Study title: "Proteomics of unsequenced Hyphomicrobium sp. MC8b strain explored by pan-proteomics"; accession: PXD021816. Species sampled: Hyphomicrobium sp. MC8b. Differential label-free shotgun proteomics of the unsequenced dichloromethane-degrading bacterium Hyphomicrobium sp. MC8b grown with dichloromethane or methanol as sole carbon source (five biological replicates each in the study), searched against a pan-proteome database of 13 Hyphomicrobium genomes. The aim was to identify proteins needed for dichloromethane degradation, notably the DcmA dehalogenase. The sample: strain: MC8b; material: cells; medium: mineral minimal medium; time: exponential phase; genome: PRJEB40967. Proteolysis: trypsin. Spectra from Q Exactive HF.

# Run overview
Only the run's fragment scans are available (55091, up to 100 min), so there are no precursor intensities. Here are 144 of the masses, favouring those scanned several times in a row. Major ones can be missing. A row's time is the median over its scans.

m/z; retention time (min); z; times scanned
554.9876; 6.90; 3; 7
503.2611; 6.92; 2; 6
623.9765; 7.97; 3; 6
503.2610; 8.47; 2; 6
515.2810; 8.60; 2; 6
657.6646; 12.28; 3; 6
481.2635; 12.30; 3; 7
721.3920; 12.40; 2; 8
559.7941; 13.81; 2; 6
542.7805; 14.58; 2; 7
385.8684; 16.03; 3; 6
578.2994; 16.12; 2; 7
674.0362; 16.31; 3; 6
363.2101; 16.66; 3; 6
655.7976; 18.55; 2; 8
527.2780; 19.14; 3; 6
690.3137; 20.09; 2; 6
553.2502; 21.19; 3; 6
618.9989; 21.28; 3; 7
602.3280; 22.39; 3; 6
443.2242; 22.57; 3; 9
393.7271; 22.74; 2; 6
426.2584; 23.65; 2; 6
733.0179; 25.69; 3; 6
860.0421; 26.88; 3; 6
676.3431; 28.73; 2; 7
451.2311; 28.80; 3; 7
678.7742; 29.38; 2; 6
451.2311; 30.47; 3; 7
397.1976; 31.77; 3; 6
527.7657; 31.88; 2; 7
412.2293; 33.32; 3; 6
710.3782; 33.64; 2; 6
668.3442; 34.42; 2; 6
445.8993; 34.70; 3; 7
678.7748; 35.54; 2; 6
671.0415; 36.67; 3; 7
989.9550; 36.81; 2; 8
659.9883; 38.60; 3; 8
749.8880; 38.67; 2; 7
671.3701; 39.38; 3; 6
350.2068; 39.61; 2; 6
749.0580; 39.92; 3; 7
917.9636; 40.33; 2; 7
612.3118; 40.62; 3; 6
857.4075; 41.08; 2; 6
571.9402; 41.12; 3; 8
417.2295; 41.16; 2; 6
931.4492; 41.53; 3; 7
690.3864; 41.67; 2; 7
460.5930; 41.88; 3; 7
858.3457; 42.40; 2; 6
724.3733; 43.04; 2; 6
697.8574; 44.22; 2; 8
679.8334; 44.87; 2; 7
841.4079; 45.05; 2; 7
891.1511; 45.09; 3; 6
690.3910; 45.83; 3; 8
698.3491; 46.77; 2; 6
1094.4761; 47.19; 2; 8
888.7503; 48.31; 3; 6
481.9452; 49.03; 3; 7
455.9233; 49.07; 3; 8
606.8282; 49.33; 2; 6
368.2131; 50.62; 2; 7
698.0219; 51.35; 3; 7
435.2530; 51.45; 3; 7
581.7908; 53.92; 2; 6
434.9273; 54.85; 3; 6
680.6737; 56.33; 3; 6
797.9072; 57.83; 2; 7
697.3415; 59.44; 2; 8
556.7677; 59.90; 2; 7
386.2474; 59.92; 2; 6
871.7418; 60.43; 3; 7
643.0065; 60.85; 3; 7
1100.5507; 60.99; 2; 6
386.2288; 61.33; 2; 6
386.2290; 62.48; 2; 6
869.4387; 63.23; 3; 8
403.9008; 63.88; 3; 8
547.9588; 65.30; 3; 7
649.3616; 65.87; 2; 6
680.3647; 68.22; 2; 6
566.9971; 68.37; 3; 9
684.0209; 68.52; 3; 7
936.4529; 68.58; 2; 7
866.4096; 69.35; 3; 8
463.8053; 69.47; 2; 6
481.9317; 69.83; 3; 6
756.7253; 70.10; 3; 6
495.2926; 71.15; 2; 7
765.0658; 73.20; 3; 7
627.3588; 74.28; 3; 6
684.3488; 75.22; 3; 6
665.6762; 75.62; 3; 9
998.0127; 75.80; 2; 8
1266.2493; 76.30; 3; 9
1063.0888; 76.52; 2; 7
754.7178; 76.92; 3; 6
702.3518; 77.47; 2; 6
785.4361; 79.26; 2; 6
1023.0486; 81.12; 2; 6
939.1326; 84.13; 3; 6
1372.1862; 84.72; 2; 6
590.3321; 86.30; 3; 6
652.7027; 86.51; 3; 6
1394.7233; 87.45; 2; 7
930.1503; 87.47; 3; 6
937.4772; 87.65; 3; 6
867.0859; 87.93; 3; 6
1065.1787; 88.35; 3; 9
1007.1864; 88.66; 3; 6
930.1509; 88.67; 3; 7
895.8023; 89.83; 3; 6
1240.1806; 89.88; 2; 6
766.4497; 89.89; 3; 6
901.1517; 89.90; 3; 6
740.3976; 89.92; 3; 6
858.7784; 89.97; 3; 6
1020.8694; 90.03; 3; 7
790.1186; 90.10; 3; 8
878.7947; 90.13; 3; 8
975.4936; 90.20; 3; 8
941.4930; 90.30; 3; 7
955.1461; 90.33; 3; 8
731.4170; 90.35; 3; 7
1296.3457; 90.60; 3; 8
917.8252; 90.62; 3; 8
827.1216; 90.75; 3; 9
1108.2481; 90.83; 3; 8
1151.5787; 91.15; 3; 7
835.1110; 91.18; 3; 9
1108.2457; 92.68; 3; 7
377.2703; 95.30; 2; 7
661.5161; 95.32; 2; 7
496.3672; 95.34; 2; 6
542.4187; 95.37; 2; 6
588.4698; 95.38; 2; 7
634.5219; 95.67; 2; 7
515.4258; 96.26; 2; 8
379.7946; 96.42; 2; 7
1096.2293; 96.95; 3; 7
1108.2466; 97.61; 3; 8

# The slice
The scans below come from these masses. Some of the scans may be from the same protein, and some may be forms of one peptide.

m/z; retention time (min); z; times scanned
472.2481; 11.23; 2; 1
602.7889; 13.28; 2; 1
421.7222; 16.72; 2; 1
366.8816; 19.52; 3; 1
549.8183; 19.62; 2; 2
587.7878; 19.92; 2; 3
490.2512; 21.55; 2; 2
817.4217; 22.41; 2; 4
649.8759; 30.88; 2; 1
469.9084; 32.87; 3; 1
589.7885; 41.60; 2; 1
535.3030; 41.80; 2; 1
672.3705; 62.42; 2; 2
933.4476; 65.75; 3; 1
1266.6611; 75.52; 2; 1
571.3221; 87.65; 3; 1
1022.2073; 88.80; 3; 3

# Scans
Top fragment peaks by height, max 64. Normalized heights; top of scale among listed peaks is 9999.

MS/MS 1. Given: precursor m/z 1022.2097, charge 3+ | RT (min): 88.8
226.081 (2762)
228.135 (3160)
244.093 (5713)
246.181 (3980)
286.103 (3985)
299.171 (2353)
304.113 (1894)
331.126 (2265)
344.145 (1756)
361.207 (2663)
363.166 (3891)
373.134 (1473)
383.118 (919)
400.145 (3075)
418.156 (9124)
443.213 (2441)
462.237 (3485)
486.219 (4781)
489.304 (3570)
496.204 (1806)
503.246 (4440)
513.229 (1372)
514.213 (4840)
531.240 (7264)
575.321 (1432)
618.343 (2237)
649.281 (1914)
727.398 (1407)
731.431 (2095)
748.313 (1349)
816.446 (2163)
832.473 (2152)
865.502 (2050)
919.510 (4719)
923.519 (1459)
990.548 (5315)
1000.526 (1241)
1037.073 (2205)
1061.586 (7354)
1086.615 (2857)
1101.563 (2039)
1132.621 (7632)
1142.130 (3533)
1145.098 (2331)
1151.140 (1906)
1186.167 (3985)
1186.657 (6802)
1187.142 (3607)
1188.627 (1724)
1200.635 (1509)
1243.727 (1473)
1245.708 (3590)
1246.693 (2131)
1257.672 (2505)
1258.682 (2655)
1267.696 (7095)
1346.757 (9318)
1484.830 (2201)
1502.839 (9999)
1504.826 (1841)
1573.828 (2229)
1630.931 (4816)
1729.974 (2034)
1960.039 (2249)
Proposed sequence: SSENIYAQVIDDVKGVTLAAASTLEKDVK
Confidence in the match: confident, 99%
Fragment annotation: 1502.84 is y15; 1346.76 is y13; 418.16 is b4; 1132.62 is y11; 1061.59 is y10; 531.24 is b5; 1267.70 is y24++; 244.09 is EN internal; 990.55 is y9; 514.21 is b5-NH3; 1630.93 is y16; 919.51 is y8; 503.25 is a5; 286.10 is b3-H2O; 1186.17 is y23++; 246.18 is y2; 363.17 is YAQ internal; 1245.71 is y12; 489.30 is y4; 1142.13 is y22-NH3++; 462.24 is NIYA internal; 228.14 is NI internal; 400.15 is b4-H2O; 1086.62 is y21++; 226.08 is EN-H2O internal; 361.21 is y3; 1258.68 is y24-H2O++; 443.21 is VIDD internal; 299.17 is AQV internal; 331.13 is SEN internal; 1960.04 is y19; 618.34 is y5; 1037.07 is y20++; 1484.83 is y15-H2O; 832.47 is y7; 731.43 is y6; 865.50 is y17++; 1729.97 is y17; 304.11 is b3; 344.15 is IDD internal; 513.23 is b5-H2O; 748.31 is b7-NH3

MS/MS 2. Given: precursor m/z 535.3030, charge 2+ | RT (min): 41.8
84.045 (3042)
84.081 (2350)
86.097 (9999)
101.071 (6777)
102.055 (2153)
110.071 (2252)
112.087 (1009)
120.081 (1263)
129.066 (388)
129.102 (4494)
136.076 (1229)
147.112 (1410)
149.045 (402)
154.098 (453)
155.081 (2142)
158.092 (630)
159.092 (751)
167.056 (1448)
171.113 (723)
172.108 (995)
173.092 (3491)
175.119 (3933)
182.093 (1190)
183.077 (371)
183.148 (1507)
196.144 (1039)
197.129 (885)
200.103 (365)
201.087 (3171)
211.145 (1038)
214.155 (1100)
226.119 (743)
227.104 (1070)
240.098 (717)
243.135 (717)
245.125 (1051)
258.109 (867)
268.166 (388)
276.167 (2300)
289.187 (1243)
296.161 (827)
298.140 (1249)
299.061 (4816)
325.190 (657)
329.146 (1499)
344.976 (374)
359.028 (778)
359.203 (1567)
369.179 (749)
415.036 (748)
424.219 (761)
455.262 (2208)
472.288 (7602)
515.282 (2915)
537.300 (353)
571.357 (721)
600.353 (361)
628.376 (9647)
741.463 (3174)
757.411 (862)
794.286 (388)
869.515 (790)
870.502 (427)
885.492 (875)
Proposed sequence: AEQLGVPISR
Confidence in the match: confident, 99%
Protein: Efflux pump membrane transporter (SAMN04488557_1866, A0A1I7NER9, Hyphomicrobium facile)
Fragment annotation: 86.10 is Imm-L/I; 628.38 is y6; 472.29 is y4; 101.07 is Imm-Q; 175.12 is y1; 173.09 is a2; 741.46 is y7; 201.09 is b2; 84.05 is Imm-E-H2O; 455.26 is y4-NH3; 102.06 is Imm-E; 183.15 is PI-CO internal; 329.15 is b3; 245.13 is y2-NH3; 211.15 is PI internal; 112.09 is Imm-R-NH3; 197.13 is VP internal; 258.11 is EQ internal; 869.52 is y8; 424.22 is b4-H2O; 171.11 is LG internal; 571.36 is y5; 240.10 is EQ-H2O internal; 158.09 is y1-NH3; 183.08 is b2-H2O

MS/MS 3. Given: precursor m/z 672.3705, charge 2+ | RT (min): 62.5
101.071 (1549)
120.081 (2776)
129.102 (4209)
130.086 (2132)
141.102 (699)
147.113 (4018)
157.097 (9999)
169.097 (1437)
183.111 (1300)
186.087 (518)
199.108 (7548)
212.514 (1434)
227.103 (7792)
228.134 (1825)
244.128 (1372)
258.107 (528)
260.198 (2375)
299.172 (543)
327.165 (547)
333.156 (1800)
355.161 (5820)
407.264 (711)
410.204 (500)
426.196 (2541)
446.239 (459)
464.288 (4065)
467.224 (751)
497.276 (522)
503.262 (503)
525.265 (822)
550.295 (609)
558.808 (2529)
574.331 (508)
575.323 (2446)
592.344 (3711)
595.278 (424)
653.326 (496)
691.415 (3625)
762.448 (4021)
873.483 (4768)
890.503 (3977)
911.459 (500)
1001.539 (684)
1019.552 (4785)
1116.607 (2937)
Proposed sequence: VGAPEQAVQGFLK
Confidence in the match: confident, 99%
Protein: a variant or close relative of Glycine--tRNA ligase beta subunit (glyS, A0A1I7NQ94, Hyphomicrobium facile)
Fragment annotation: 157.10 is b2; 227.10 is PE internal; 199.11 is PE-CO internal; 355.16 is PEQ internal; 1019.55 is y9; 873.48 is y8-NH3; 129.10 is a2; 464.29 is y4; 762.45 is y7; 147.11 is y1; 890.50 is y8; 592.34 is y5; 691.42 is y6; 1116.61 is y10; 120.08 is Imm-F; 426.20 is APEQ internal; 558.81 is y10++; 575.32 is y5-NH3; 260.20 is y2; 130.09 is y1-NH3; 228.13 is b3; 333.16 is QGF internal; 101.07 is Imm-Q; 169.10 is AP internal; 525.27 is PEQAV internal; 407.26 is y3; 141.10 is AP-CO internal; 1001.54 is y9-H2O; 550.30 is y10-NH3++; 299.17 is QAV internal; 258.11 is EQ internal; 186.09 is QG internal; 653.33 is b7; 446.24 is QGFL internal

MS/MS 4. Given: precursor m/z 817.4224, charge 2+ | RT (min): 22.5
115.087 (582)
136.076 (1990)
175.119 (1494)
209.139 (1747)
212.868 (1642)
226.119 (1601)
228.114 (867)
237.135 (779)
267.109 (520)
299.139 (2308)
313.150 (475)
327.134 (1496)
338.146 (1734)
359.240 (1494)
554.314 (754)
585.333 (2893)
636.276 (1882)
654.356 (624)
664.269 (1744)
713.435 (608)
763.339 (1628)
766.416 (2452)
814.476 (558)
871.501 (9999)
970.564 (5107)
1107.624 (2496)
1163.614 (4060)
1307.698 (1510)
Proposed sequence: YYAEHVGTKPEIAR
Confidence in the match: confident, 99%
Protein: Glycine--tRNA ligase beta subunit (glyS, A0A1I7NQ94, Hyphomicrobium facile)
Fragment annotation: 871.50 is y8; 970.56 is y9; 585.33 is y5; 1107.62 is y10; 299.14 is a2; 136.08 is Imm-Y; 636.28 is a5; 209.14 is HV-CO internal; 664.27 is b5; 338.15 is AEH internal; 763.34 is b6; 1307.70 is y12; 327.13 is b2; 175.12 is y1; 359.24 is y3; 237.14 is HV internal; 554.31 is y10++; 654.36 is y12++; 713.44 is y6; 814.48 is y7; 267.11 is EH internal

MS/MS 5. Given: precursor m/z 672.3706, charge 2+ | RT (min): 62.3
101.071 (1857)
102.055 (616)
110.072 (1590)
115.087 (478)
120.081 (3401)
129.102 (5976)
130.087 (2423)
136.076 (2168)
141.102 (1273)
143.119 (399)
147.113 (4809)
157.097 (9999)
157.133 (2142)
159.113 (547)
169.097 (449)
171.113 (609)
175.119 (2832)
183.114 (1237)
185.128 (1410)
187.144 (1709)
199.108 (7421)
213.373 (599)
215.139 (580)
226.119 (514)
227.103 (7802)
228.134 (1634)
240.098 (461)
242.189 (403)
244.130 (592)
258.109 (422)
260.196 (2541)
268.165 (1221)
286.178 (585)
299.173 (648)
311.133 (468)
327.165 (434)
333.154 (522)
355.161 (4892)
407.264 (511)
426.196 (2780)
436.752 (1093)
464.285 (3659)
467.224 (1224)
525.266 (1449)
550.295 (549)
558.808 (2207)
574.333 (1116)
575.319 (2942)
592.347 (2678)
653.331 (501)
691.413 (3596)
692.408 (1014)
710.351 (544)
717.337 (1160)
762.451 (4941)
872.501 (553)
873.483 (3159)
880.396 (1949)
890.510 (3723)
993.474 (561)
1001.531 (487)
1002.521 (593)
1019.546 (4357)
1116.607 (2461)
The same precursor as scan 3 and at about the same time. Shared peaks include that scan's y4, y5, y6, y7, y8, y9, y10 and y10++.
Proposed sequence: VGAPEQAVQGFLK
Confidence in the match: confident, 99%
Protein: a variant or close relative of Glycine--tRNA ligase beta subunit (glyS, A0A1I7NQ94, Hyphomicrobium facile)
Fragment annotation: 157.10 is b2; 227.10 is PE internal; 199.11 is PE-CO internal; 129.10 is a2; 762.45 is y7; 355.16 is PEQ internal; 147.11 is y1; 1019.55 is y9; 890.51 is y8; 464.29 is y4; 691.41 is y6; 120.08 is Imm-F; 873.48 is y8-NH3; 575.32 is y5-NH3; 426.20 is APEQ internal; 592.35 is y5; 260.20 is y2; 1116.61 is y10; 130.09 is y1-NH3; 558.81 is y10++; 101.07 is Imm-Q; 228.13 is b3; 525.27 is PEQAV internal; 141.10 is AP-CO internal; 299.17 is QAV internal; 102.06 is Imm-E; 171.11 is AV internal; 1002.52 is y9-NH3; 550.30 is y10-NH3++; 333.15 is QGF internal; 226.12 is GAP internal; 407.26 is y3; 653.33 is b7; 1001.53 is y9-H2O; 240.10 is EQ-H2O internal; 169.10 is AP internal; 258.11 is EQ internal; 143.12 is AV-CO internal

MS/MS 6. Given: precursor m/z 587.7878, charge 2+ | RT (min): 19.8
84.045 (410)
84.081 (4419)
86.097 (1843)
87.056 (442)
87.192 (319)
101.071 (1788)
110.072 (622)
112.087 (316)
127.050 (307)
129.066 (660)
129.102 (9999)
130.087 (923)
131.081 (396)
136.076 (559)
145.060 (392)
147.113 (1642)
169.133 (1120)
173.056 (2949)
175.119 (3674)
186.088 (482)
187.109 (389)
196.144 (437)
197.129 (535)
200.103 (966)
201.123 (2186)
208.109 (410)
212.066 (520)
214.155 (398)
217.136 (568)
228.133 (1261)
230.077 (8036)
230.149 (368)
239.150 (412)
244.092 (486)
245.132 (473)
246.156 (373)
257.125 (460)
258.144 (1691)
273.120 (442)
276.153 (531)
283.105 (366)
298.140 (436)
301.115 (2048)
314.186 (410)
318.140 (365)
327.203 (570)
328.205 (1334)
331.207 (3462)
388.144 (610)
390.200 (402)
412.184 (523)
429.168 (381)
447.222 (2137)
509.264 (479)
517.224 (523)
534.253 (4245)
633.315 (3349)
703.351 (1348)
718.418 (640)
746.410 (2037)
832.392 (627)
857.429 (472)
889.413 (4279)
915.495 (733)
Proposed sequence: DGGAQIVSGNEK
Confidence in the match: confident, 99%
Protein: Glycine--tRNA ligase beta subunit (glyS, A0A1I7NQ94, Hyphomicrobium facile)
Fragment annotation: 129.10 is y1-H2O; 230.08 is b3; 84.08 is Imm-K-NH3; 534.25 is y5; 633.32 is y6; 173.06 is b2; 447.22 is y4; 301.12 is b4; 746.41 is y7; 86.10 is Imm-L/I; 101.07 is Imm-Q; 258.14 is y2-H2O; 147.11 is y1; 200.10 is AQ internal; 130.09 is y1-NH3; 129.07 is GA internal; 388.14 is SGNE internal; 276.15 is y2; 517.22 is y5-NH3; 212.07 is b3-H2O; 244.09 is NE internal; 186.09 is GGA internal; 857.43 is y8-NH3; 257.13 is GAQ internal; 87.06 is Imm-N; 273.12 is a4; 84.05 is Imm-E-H2O; 390.20 is y3; 145.06 is a2; 187.11 is VS internal; 429.17 is b5; 283.11 is b4-H2O

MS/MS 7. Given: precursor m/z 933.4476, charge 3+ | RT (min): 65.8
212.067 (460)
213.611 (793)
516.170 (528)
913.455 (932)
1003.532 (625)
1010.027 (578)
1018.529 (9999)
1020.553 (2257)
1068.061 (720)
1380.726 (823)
Proposed sequence: NNDGDM[Oxidation]VPIGSVATFQDTTGAYRVPR via the M+1 peak
Confidence in the match: possible, 60%
Next best: something unlisted (possible, 40%)
Protein: Efflux pump membrane transporter (SAMN04488557_1866, A0A1I7NER9, Hyphomicrobium facile), if the peptide is right
Fragment annotation: 1018.53 is y19++; 1020.55 is y9; 913.46 is y17++; 1068.06 is y20++; 1003.53 is y9-NH3; 1010.03 is y19-NH3++; 516.17 is b5; 212.07 is b2-NH3

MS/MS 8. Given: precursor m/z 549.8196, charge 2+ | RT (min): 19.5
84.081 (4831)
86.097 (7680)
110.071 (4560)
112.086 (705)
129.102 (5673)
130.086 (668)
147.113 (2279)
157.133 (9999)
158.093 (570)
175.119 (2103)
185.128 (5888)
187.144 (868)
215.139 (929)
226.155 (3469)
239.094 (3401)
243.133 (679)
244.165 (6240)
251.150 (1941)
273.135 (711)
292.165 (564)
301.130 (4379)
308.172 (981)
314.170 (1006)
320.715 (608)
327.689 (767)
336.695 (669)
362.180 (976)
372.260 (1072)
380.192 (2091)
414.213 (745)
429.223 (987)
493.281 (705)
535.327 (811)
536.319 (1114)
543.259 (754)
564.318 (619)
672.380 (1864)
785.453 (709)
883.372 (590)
Proposed sequence: AIELHYKPK
Confidence in the match: possible, 50%
Next best: ALELHYKPK (possible, 50%)
I/L variants: identical fragment masses.
Protein: Glycine--tRNA ligase beta subunit (glyS, A0A1I7NQ94, Hyphomicrobium facile)
Fragment annotation for the first candidate: 157.13 is a2; 86.10 is Imm-L/I; 244.17 is y2; 185.13 is b2; 129.10 is y1-H2O; 84.08 is Imm-K-NH3; 110.07 is Imm-H; 301.13 is HY internal; 226.16 is y2-H2O; 147.11 is y1; 380.19 is ELH internal; 251.15 is LH internal; 672.38 is y5; 536.32 is a5; 372.26 is y3; 314.17 is b3; 429.22 is HYK internal; 362.18 is ELH-H2O internal; 215.14 is IE-CO internal; 535.33 is y4; 543.26 is ELHY internal; 414.21 is LHY internal; 273.14 is HY-CO internal; 243.13 is IE internal; 336.70 is y5++; 130.09 is y1-NH3; 564.32 is b5; 292.17 is YK internal

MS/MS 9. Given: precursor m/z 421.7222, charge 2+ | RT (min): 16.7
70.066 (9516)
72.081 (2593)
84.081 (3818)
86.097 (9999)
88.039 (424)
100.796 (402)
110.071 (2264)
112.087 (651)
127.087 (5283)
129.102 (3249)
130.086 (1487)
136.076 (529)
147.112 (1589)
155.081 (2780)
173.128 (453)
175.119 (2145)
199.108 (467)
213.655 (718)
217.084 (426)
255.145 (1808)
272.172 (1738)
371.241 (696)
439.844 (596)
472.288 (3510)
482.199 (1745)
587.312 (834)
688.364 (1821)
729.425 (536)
Proposed sequence: GPTDTVPR
Confidence in the match: confident, 99%
Protein: a variant or close relative of Glycine--tRNA ligase beta subunit (glyS, A0A1I7NQ94, Hyphomicrobium facile)
Fragment annotation: 70.07 is Imm-P; 127.09 is a2; 472.29 is y4; 155.08 is b2; 72.08 is Imm-V; 175.12 is y1; 688.36 is y6; 255.15 is y2-NH3; 272.17 is y2; 587.31 is y5; 371.24 is y3; 112.09 is Imm-R-NH3; 199.11 is PT internal; 217.08 is TD internal; 88.04 is Imm-D

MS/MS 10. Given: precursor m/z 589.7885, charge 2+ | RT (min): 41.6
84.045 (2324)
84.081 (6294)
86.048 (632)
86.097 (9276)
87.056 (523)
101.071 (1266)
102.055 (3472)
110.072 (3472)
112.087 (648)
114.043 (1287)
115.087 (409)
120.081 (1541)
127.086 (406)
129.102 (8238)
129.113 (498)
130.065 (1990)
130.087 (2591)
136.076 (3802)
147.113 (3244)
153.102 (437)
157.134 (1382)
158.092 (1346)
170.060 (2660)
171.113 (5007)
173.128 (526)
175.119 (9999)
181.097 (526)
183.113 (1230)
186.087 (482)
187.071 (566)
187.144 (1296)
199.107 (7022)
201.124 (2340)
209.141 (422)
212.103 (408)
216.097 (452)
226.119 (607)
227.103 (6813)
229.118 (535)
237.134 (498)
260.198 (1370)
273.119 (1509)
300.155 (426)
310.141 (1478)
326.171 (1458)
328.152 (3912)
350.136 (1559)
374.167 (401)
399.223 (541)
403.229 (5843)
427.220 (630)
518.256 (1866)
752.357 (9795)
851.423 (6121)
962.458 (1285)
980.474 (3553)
Proposed sequence: TPEVYADIDR
Confidence in the match: confident, 99%
Protein: Efflux pump membrane transporter (SAMN04488557_1866, A0A1I7NER9, Hyphomicrobium facile)
Fragment annotation: 175.12 is y1; 752.36 is y6; 86.10 is Imm-L/I; 199.11 is b2; 227.10 is PE internal; 851.42 is y7; 403.23 is y3; 171.11 is a2; 328.15 is b3; 136.08 is Imm-Y; 980.47 is y8; 102.06 is Imm-E; 201.12 is EV-CO internal; 84.05 is Imm-E-H2O; 518.26 is y4; 350.14 is YAD internal; 273.12 is y2-NH3; 310.14 is b3-H2O; 326.17 is PEV internal; 158.09 is y1-NH3; 962.46 is y8-H2O; 112.09 is Imm-R-NH3; 427.22 is b4; 187.07 is AD internal; 399.22 is a4; 229.12 is EV internal; 181.10 is b2-H2O; 129.11 is Imm-R; 300.16 is a3

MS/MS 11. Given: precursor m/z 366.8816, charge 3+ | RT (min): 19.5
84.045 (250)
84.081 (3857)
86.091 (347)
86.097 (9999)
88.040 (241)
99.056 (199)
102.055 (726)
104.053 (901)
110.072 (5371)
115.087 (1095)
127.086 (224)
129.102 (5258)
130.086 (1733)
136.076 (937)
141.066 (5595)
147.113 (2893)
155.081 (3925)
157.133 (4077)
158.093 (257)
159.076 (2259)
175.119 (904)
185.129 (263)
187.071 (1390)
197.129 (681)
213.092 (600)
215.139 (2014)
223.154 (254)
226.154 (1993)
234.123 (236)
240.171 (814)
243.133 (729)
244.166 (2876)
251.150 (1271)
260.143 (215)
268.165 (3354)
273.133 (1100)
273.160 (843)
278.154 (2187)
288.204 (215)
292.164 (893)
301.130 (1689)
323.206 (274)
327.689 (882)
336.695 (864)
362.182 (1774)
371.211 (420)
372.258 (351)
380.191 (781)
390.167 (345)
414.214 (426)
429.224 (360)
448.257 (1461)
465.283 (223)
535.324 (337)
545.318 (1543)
Proposed sequence: AIELHYKPK
Confidence in the match: possible, 50%
Next best: ALELHYKPK (possible, 50%)
I/L variants: identical fragment masses.
Protein: Glycine--tRNA ligase beta subunit (glyS, A0A1I7NQ94, Hyphomicrobium facile)
Fragment annotation for the first candidate: 86.10 is Imm-L/I; 110.07 is Imm-H; 129.10 is y1-H2O; 157.13 is a2; 84.08 is Imm-K-NH3; 268.17 is y4++; 147.11 is y1; 244.17 is y2; 226.15 is y2-H2O; 362.18 is ELH-H2O internal; 130.09 is y1-NH3; 136.08 is Imm-Y; 336.70 is y5++; 380.19 is ELH internal; 102.06 is Imm-E; 414.21 is LHY internal; 429.22 is HYK internal; 372.26 is y3; 535.32 is y4; 185.13 is b2; 84.05 is Imm-E-H2O

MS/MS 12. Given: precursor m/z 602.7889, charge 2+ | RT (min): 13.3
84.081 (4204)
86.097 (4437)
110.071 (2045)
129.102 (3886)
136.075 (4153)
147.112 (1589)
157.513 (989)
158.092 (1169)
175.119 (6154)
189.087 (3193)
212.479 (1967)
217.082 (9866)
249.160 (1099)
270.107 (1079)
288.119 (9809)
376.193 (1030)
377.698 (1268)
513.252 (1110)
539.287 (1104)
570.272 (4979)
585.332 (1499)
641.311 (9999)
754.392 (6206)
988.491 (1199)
Proposed sequence: SEAYLAGHSGGR
Confidence in the match: confident, 99%
Protein: Cell division protein ZapE (SAMN04488557_3224, A0A1I7NSA9, Hyphomicrobium facile)
Fragment annotation: 641.31 is y7; 217.08 is b2; 288.12 is b3; 754.39 is y8; 175.12 is y1; 570.27 is y6; 86.10 is Imm-L/I; 136.08 is Imm-Y; 189.09 is a2; 110.07 is Imm-H; 377.70 is y8++; 988.49 is y10; 158.09 is y1-NH3; 513.25 is y5; 270.11 is b3-H2O; 376.19 is y4

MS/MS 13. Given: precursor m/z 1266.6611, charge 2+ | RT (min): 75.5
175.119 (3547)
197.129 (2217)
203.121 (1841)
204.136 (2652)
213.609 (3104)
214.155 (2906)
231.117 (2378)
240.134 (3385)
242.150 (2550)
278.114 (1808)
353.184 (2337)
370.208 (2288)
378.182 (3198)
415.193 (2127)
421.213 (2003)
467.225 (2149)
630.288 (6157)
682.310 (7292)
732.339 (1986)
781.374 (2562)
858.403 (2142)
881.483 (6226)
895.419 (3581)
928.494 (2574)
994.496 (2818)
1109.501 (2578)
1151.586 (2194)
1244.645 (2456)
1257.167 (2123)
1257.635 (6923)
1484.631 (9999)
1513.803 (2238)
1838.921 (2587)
Proposed sequence: unknown

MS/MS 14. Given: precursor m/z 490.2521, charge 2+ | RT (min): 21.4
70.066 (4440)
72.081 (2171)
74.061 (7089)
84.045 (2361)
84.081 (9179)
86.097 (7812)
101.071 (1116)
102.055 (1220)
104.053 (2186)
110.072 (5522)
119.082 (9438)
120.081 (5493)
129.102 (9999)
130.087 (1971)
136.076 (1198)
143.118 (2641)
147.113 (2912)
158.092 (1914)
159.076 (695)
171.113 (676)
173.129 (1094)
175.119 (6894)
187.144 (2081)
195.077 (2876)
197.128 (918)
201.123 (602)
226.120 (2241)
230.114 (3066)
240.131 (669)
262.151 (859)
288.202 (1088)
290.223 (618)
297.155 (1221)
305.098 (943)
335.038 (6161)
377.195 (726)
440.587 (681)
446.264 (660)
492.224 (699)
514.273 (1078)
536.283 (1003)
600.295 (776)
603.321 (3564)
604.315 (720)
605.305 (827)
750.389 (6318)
Proposed sequence: TQFSNNIR
Confidence in the match: likely, 65%
Next best: something unlisted (unlikely, 35%)
Protein: Beta-ketodecanoyl-[acyl-carrier-protein] synthase (SAMN04488557_3519, A0A1I7NTW0, Hyphomicrobium facile), if the peptide is right
Fragment annotation: 86.10 is Imm-L/I; 74.06 is a1; 175.12 is y1; 750.39 is y6; 120.08 is Imm-F; 603.32 is y5; 230.11 is b2; 84.05 is Imm-Q-NH3; 158.09 is y1-NH3; 101.07 is Imm-Q; 288.20 is y2

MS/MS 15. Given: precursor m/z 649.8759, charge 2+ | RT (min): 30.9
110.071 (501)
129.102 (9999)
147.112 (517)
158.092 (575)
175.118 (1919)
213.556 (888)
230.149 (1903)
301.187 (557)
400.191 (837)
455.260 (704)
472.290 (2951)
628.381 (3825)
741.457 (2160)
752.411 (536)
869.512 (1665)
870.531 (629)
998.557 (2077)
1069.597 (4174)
Against scan 2, the neutral mass is about 229.15 Da heavier. The peaks in common include that scan's y1, y4, y6, y7 and y8.
Proposed sequence: TKAEQLGVPISR
Confidence in the match: confident, 99%
Protein: Efflux pump membrane transporter (SAMN04488557_1866, A0A1I7NER9, Hyphomicrobium facile)
Fragment annotation: 1069.60 is y10; 628.38 is y6; 472.29 is y4; 741.46 is y7; 998.56 is y9; 175.12 is y1; 230.15 is b2; 869.51 is y8; 455.26 is y4-NH3; 158.09 is y1-NH3; 301.19 is b3

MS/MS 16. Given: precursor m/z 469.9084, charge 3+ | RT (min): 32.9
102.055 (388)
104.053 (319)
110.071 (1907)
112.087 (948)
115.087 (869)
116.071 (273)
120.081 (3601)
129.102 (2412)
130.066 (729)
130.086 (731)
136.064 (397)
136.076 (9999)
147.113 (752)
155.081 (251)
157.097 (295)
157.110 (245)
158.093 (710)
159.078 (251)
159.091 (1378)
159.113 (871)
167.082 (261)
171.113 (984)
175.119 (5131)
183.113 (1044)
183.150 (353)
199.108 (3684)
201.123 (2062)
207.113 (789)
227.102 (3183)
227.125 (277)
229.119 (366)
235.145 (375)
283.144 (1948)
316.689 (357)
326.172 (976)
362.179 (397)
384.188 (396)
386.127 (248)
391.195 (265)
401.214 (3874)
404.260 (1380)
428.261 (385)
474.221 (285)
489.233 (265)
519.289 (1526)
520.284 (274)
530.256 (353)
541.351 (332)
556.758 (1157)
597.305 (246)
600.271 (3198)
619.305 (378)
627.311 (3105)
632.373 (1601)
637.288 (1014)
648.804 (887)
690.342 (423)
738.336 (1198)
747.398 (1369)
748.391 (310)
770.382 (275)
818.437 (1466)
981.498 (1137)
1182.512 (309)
Against scan 10, this peptide measures about 229.14 Da heavier. Recurring here: that scan's b2. Moved by the same mass: that scan's y1 to 404.26 (y3 here), y3 to 632.37 (y5 here), y4 to 747.40 (y6 here), y6 to 981.50 (y8 here).
Proposed sequence: TPEVYADIDRTK
Confidence in the match: confident, 99%
Protein: Efflux pump membrane transporter (SAMN04488557_1866, A0A1I7NER9, Hyphomicrobium facile)
Fragment annotation: 136.08 is Imm-Y; 199.11 is b2; 129.10 is y1-H2O; 632.37 is y5; 519.29 is y4; 818.44 is y7; 404.26 is y3; 747.40 is y6; 981.50 is y8; 171.11 is a2; 326.17 is PEV internal; 112.09 is Imm-R-NH3; 147.11 is y1; 130.09 is y1-NH3; 102.06 is Imm-E; 316.69 is y5++; 116.07 is y2-NH3++; 489.23 is PEVY internal

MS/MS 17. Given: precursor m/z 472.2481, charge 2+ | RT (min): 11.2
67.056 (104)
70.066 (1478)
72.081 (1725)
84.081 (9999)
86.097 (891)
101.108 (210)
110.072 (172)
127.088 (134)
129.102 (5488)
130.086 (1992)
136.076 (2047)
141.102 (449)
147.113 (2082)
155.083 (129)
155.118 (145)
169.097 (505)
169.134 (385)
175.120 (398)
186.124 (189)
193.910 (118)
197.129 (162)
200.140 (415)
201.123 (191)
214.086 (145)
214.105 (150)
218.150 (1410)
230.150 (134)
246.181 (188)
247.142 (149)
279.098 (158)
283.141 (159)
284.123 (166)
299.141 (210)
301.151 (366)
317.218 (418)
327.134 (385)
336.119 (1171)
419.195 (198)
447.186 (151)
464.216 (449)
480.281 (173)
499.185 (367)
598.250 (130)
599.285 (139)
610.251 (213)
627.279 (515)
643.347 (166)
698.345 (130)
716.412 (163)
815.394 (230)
Proposed sequence: KGDYYVAK
Confidence in the match: confident, 99%
Protein: Glycine--tRNA ligase beta subunit (glyS, A0A1I7NQ94, Hyphomicrobium facile)
Fragment annotation: 84.08 is Imm-K-NH3; 129.10 is y1-H2O; 147.11 is y1; 136.08 is Imm-Y; 130.09 is y1-NH3; 72.08 is Imm-V; 218.15 is y2; 336.12 is GDY internal; 627.28 is b5; 169.10 is b2-NH3; 464.22 is b4; 317.22 is y3; 200.14 is y2-H2O; 499.19 is GDYY internal; 301.15 is b3; 815.39 is y7; 610.25 is b5-NH3; 101.11 is a1; 201.12 is y2-NH3; 186.12 is b2; 480.28 is y4; 284.12 is b3-NH3; 643.35 is y5; 283.14 is b3-H2O; 447.19 is b4-NH3; 599.29 is a5

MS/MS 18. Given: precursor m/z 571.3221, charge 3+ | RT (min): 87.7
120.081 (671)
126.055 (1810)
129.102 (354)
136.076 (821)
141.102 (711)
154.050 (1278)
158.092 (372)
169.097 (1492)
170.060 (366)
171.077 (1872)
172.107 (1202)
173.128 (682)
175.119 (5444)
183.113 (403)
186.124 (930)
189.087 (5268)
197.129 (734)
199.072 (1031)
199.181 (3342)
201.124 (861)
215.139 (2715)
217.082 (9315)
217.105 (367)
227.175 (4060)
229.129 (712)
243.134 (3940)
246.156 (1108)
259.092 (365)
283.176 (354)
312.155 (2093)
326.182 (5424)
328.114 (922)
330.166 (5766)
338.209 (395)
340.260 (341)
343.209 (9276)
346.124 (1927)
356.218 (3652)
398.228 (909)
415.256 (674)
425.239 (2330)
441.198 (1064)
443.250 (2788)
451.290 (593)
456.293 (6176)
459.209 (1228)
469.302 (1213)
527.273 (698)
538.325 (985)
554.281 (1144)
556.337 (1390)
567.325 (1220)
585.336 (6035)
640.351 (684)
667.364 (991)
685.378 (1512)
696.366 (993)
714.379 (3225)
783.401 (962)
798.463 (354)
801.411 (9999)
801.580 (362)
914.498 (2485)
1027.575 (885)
Proposed sequence: SELLLELLSEEIPAR
Confidence in the match: confident, 99%
Protein: Glycine--tRNA ligase beta subunit (glyS, A0A1I7NQ94, Hyphomicrobium facile)
Fragment annotation: 801.41 is y7; 217.08 is b2; 343.21 is y3; 456.29 is y4; 585.34 is y5; 330.17 is b3; 175.12 is y1; 326.18 is y3-NH3; 189.09 is a2; 227.18 is LL internal; 243.13 is EL internal; 356.22 is ELL internal; 199.18 is LL-CO internal; 714.38 is y6; 443.25 is b4; 215.14 is EL-CO internal; 914.50 is y8; 425.24 is b4-H2O; 312.16 is b3-H2O; 346.12 is SEE internal; 685.38 is b6; 169.10 is PA internal; 556.34 is b5; 459.21 is LSEE internal; 567.33 is y5-H2O; 469.30 is ELLL internal; 172.11 is y3++; 246.16 is y2; 199.07 is b2-H2O; 696.37 is y6-H2O; 667.36 is b6-H2O; 538.33 is b5-H2O; 783.40 is y7-H2O; 328.11 is SEE-H2O internal; 1027.58 is y9; 201.12 is LS internal; 229.13 is y2-NH3; 141.10 is PA-CO internal; 173.13 is LS-CO internal; 415.26 is a4; 183.11 is LS-H2O internal; 338.21 is ELL-H2O internal; 158.09 is y1-NH3; 259.09 is EE internal; 798.46 is b7; 340.26 is LLL internal

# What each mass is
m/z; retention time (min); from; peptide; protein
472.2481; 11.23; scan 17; KGDYYVAK; glyS
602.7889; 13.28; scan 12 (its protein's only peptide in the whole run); SEAYLAGHSGGR; Cell division protein ZapE (A0A1I7NSA9) (rests on one peptide)
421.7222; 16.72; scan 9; GPTDTVPR; a variant or close relative of glyS
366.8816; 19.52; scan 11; AIELHYKPK (I or L uncertain); glyS
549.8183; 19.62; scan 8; AIELHYKPK (I or L uncertain); glyS
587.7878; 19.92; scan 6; DGGAQIVSGNEK; glyS
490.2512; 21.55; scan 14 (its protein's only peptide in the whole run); TQFSNNIR (uncertain); Beta-ketodecanoyl-[acyl-carrier-protein] synthase (A0A1I7NTW0), if the peptide is right (rests on one peptide)
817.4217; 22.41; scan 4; YYAEHVGTKPEIAR; glyS
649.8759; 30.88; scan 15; TKAEQLGVPISR; Efflux pump membrane transporter (A0A1I7NER9)
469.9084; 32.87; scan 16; TPEVYADIDRTK; Efflux pump membrane transporter (A0A1I7NER9)
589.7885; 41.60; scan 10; TPEVYADIDR; Efflux pump membrane transporter (A0A1I7NER9)
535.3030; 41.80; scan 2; AEQLGVPISR; Efflux pump membrane transporter (A0A1I7NER9)
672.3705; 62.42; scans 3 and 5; VGAPEQAVQGFLK; a variant or close relative of glyS
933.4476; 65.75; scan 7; NNDGDM[Oxidation]VPIGSVATFQDTTGAYRVPR via the M+1 peak (uncertain); Efflux pump membrane transporter (A0A1I7NER9), if the peptide is right
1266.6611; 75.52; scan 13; not assigned; -
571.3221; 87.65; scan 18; SELLLELLSEEIPAR; glyS
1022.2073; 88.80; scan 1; SSENIYAQVIDDVKGVTLAAASTLEKDVK; -

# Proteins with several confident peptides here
- Scans 2, 10, 15 and 16: 4 peptides of Efflux pump membrane transporter (SAMN04488557_1866, A0A1I7NER9, Hyphomicrobium facile). These scans cover residues 734-755 of its 1064 residues. Scan 7 may belong here too.
- Scans 3, 4, 5, 6, 8, 9, 11, 17 and 18: 7 peptides of Glycine--tRNA ligase beta subunit (glyS, A0A1I7NQ94, Hyphomicrobium facile) or of its close relatives.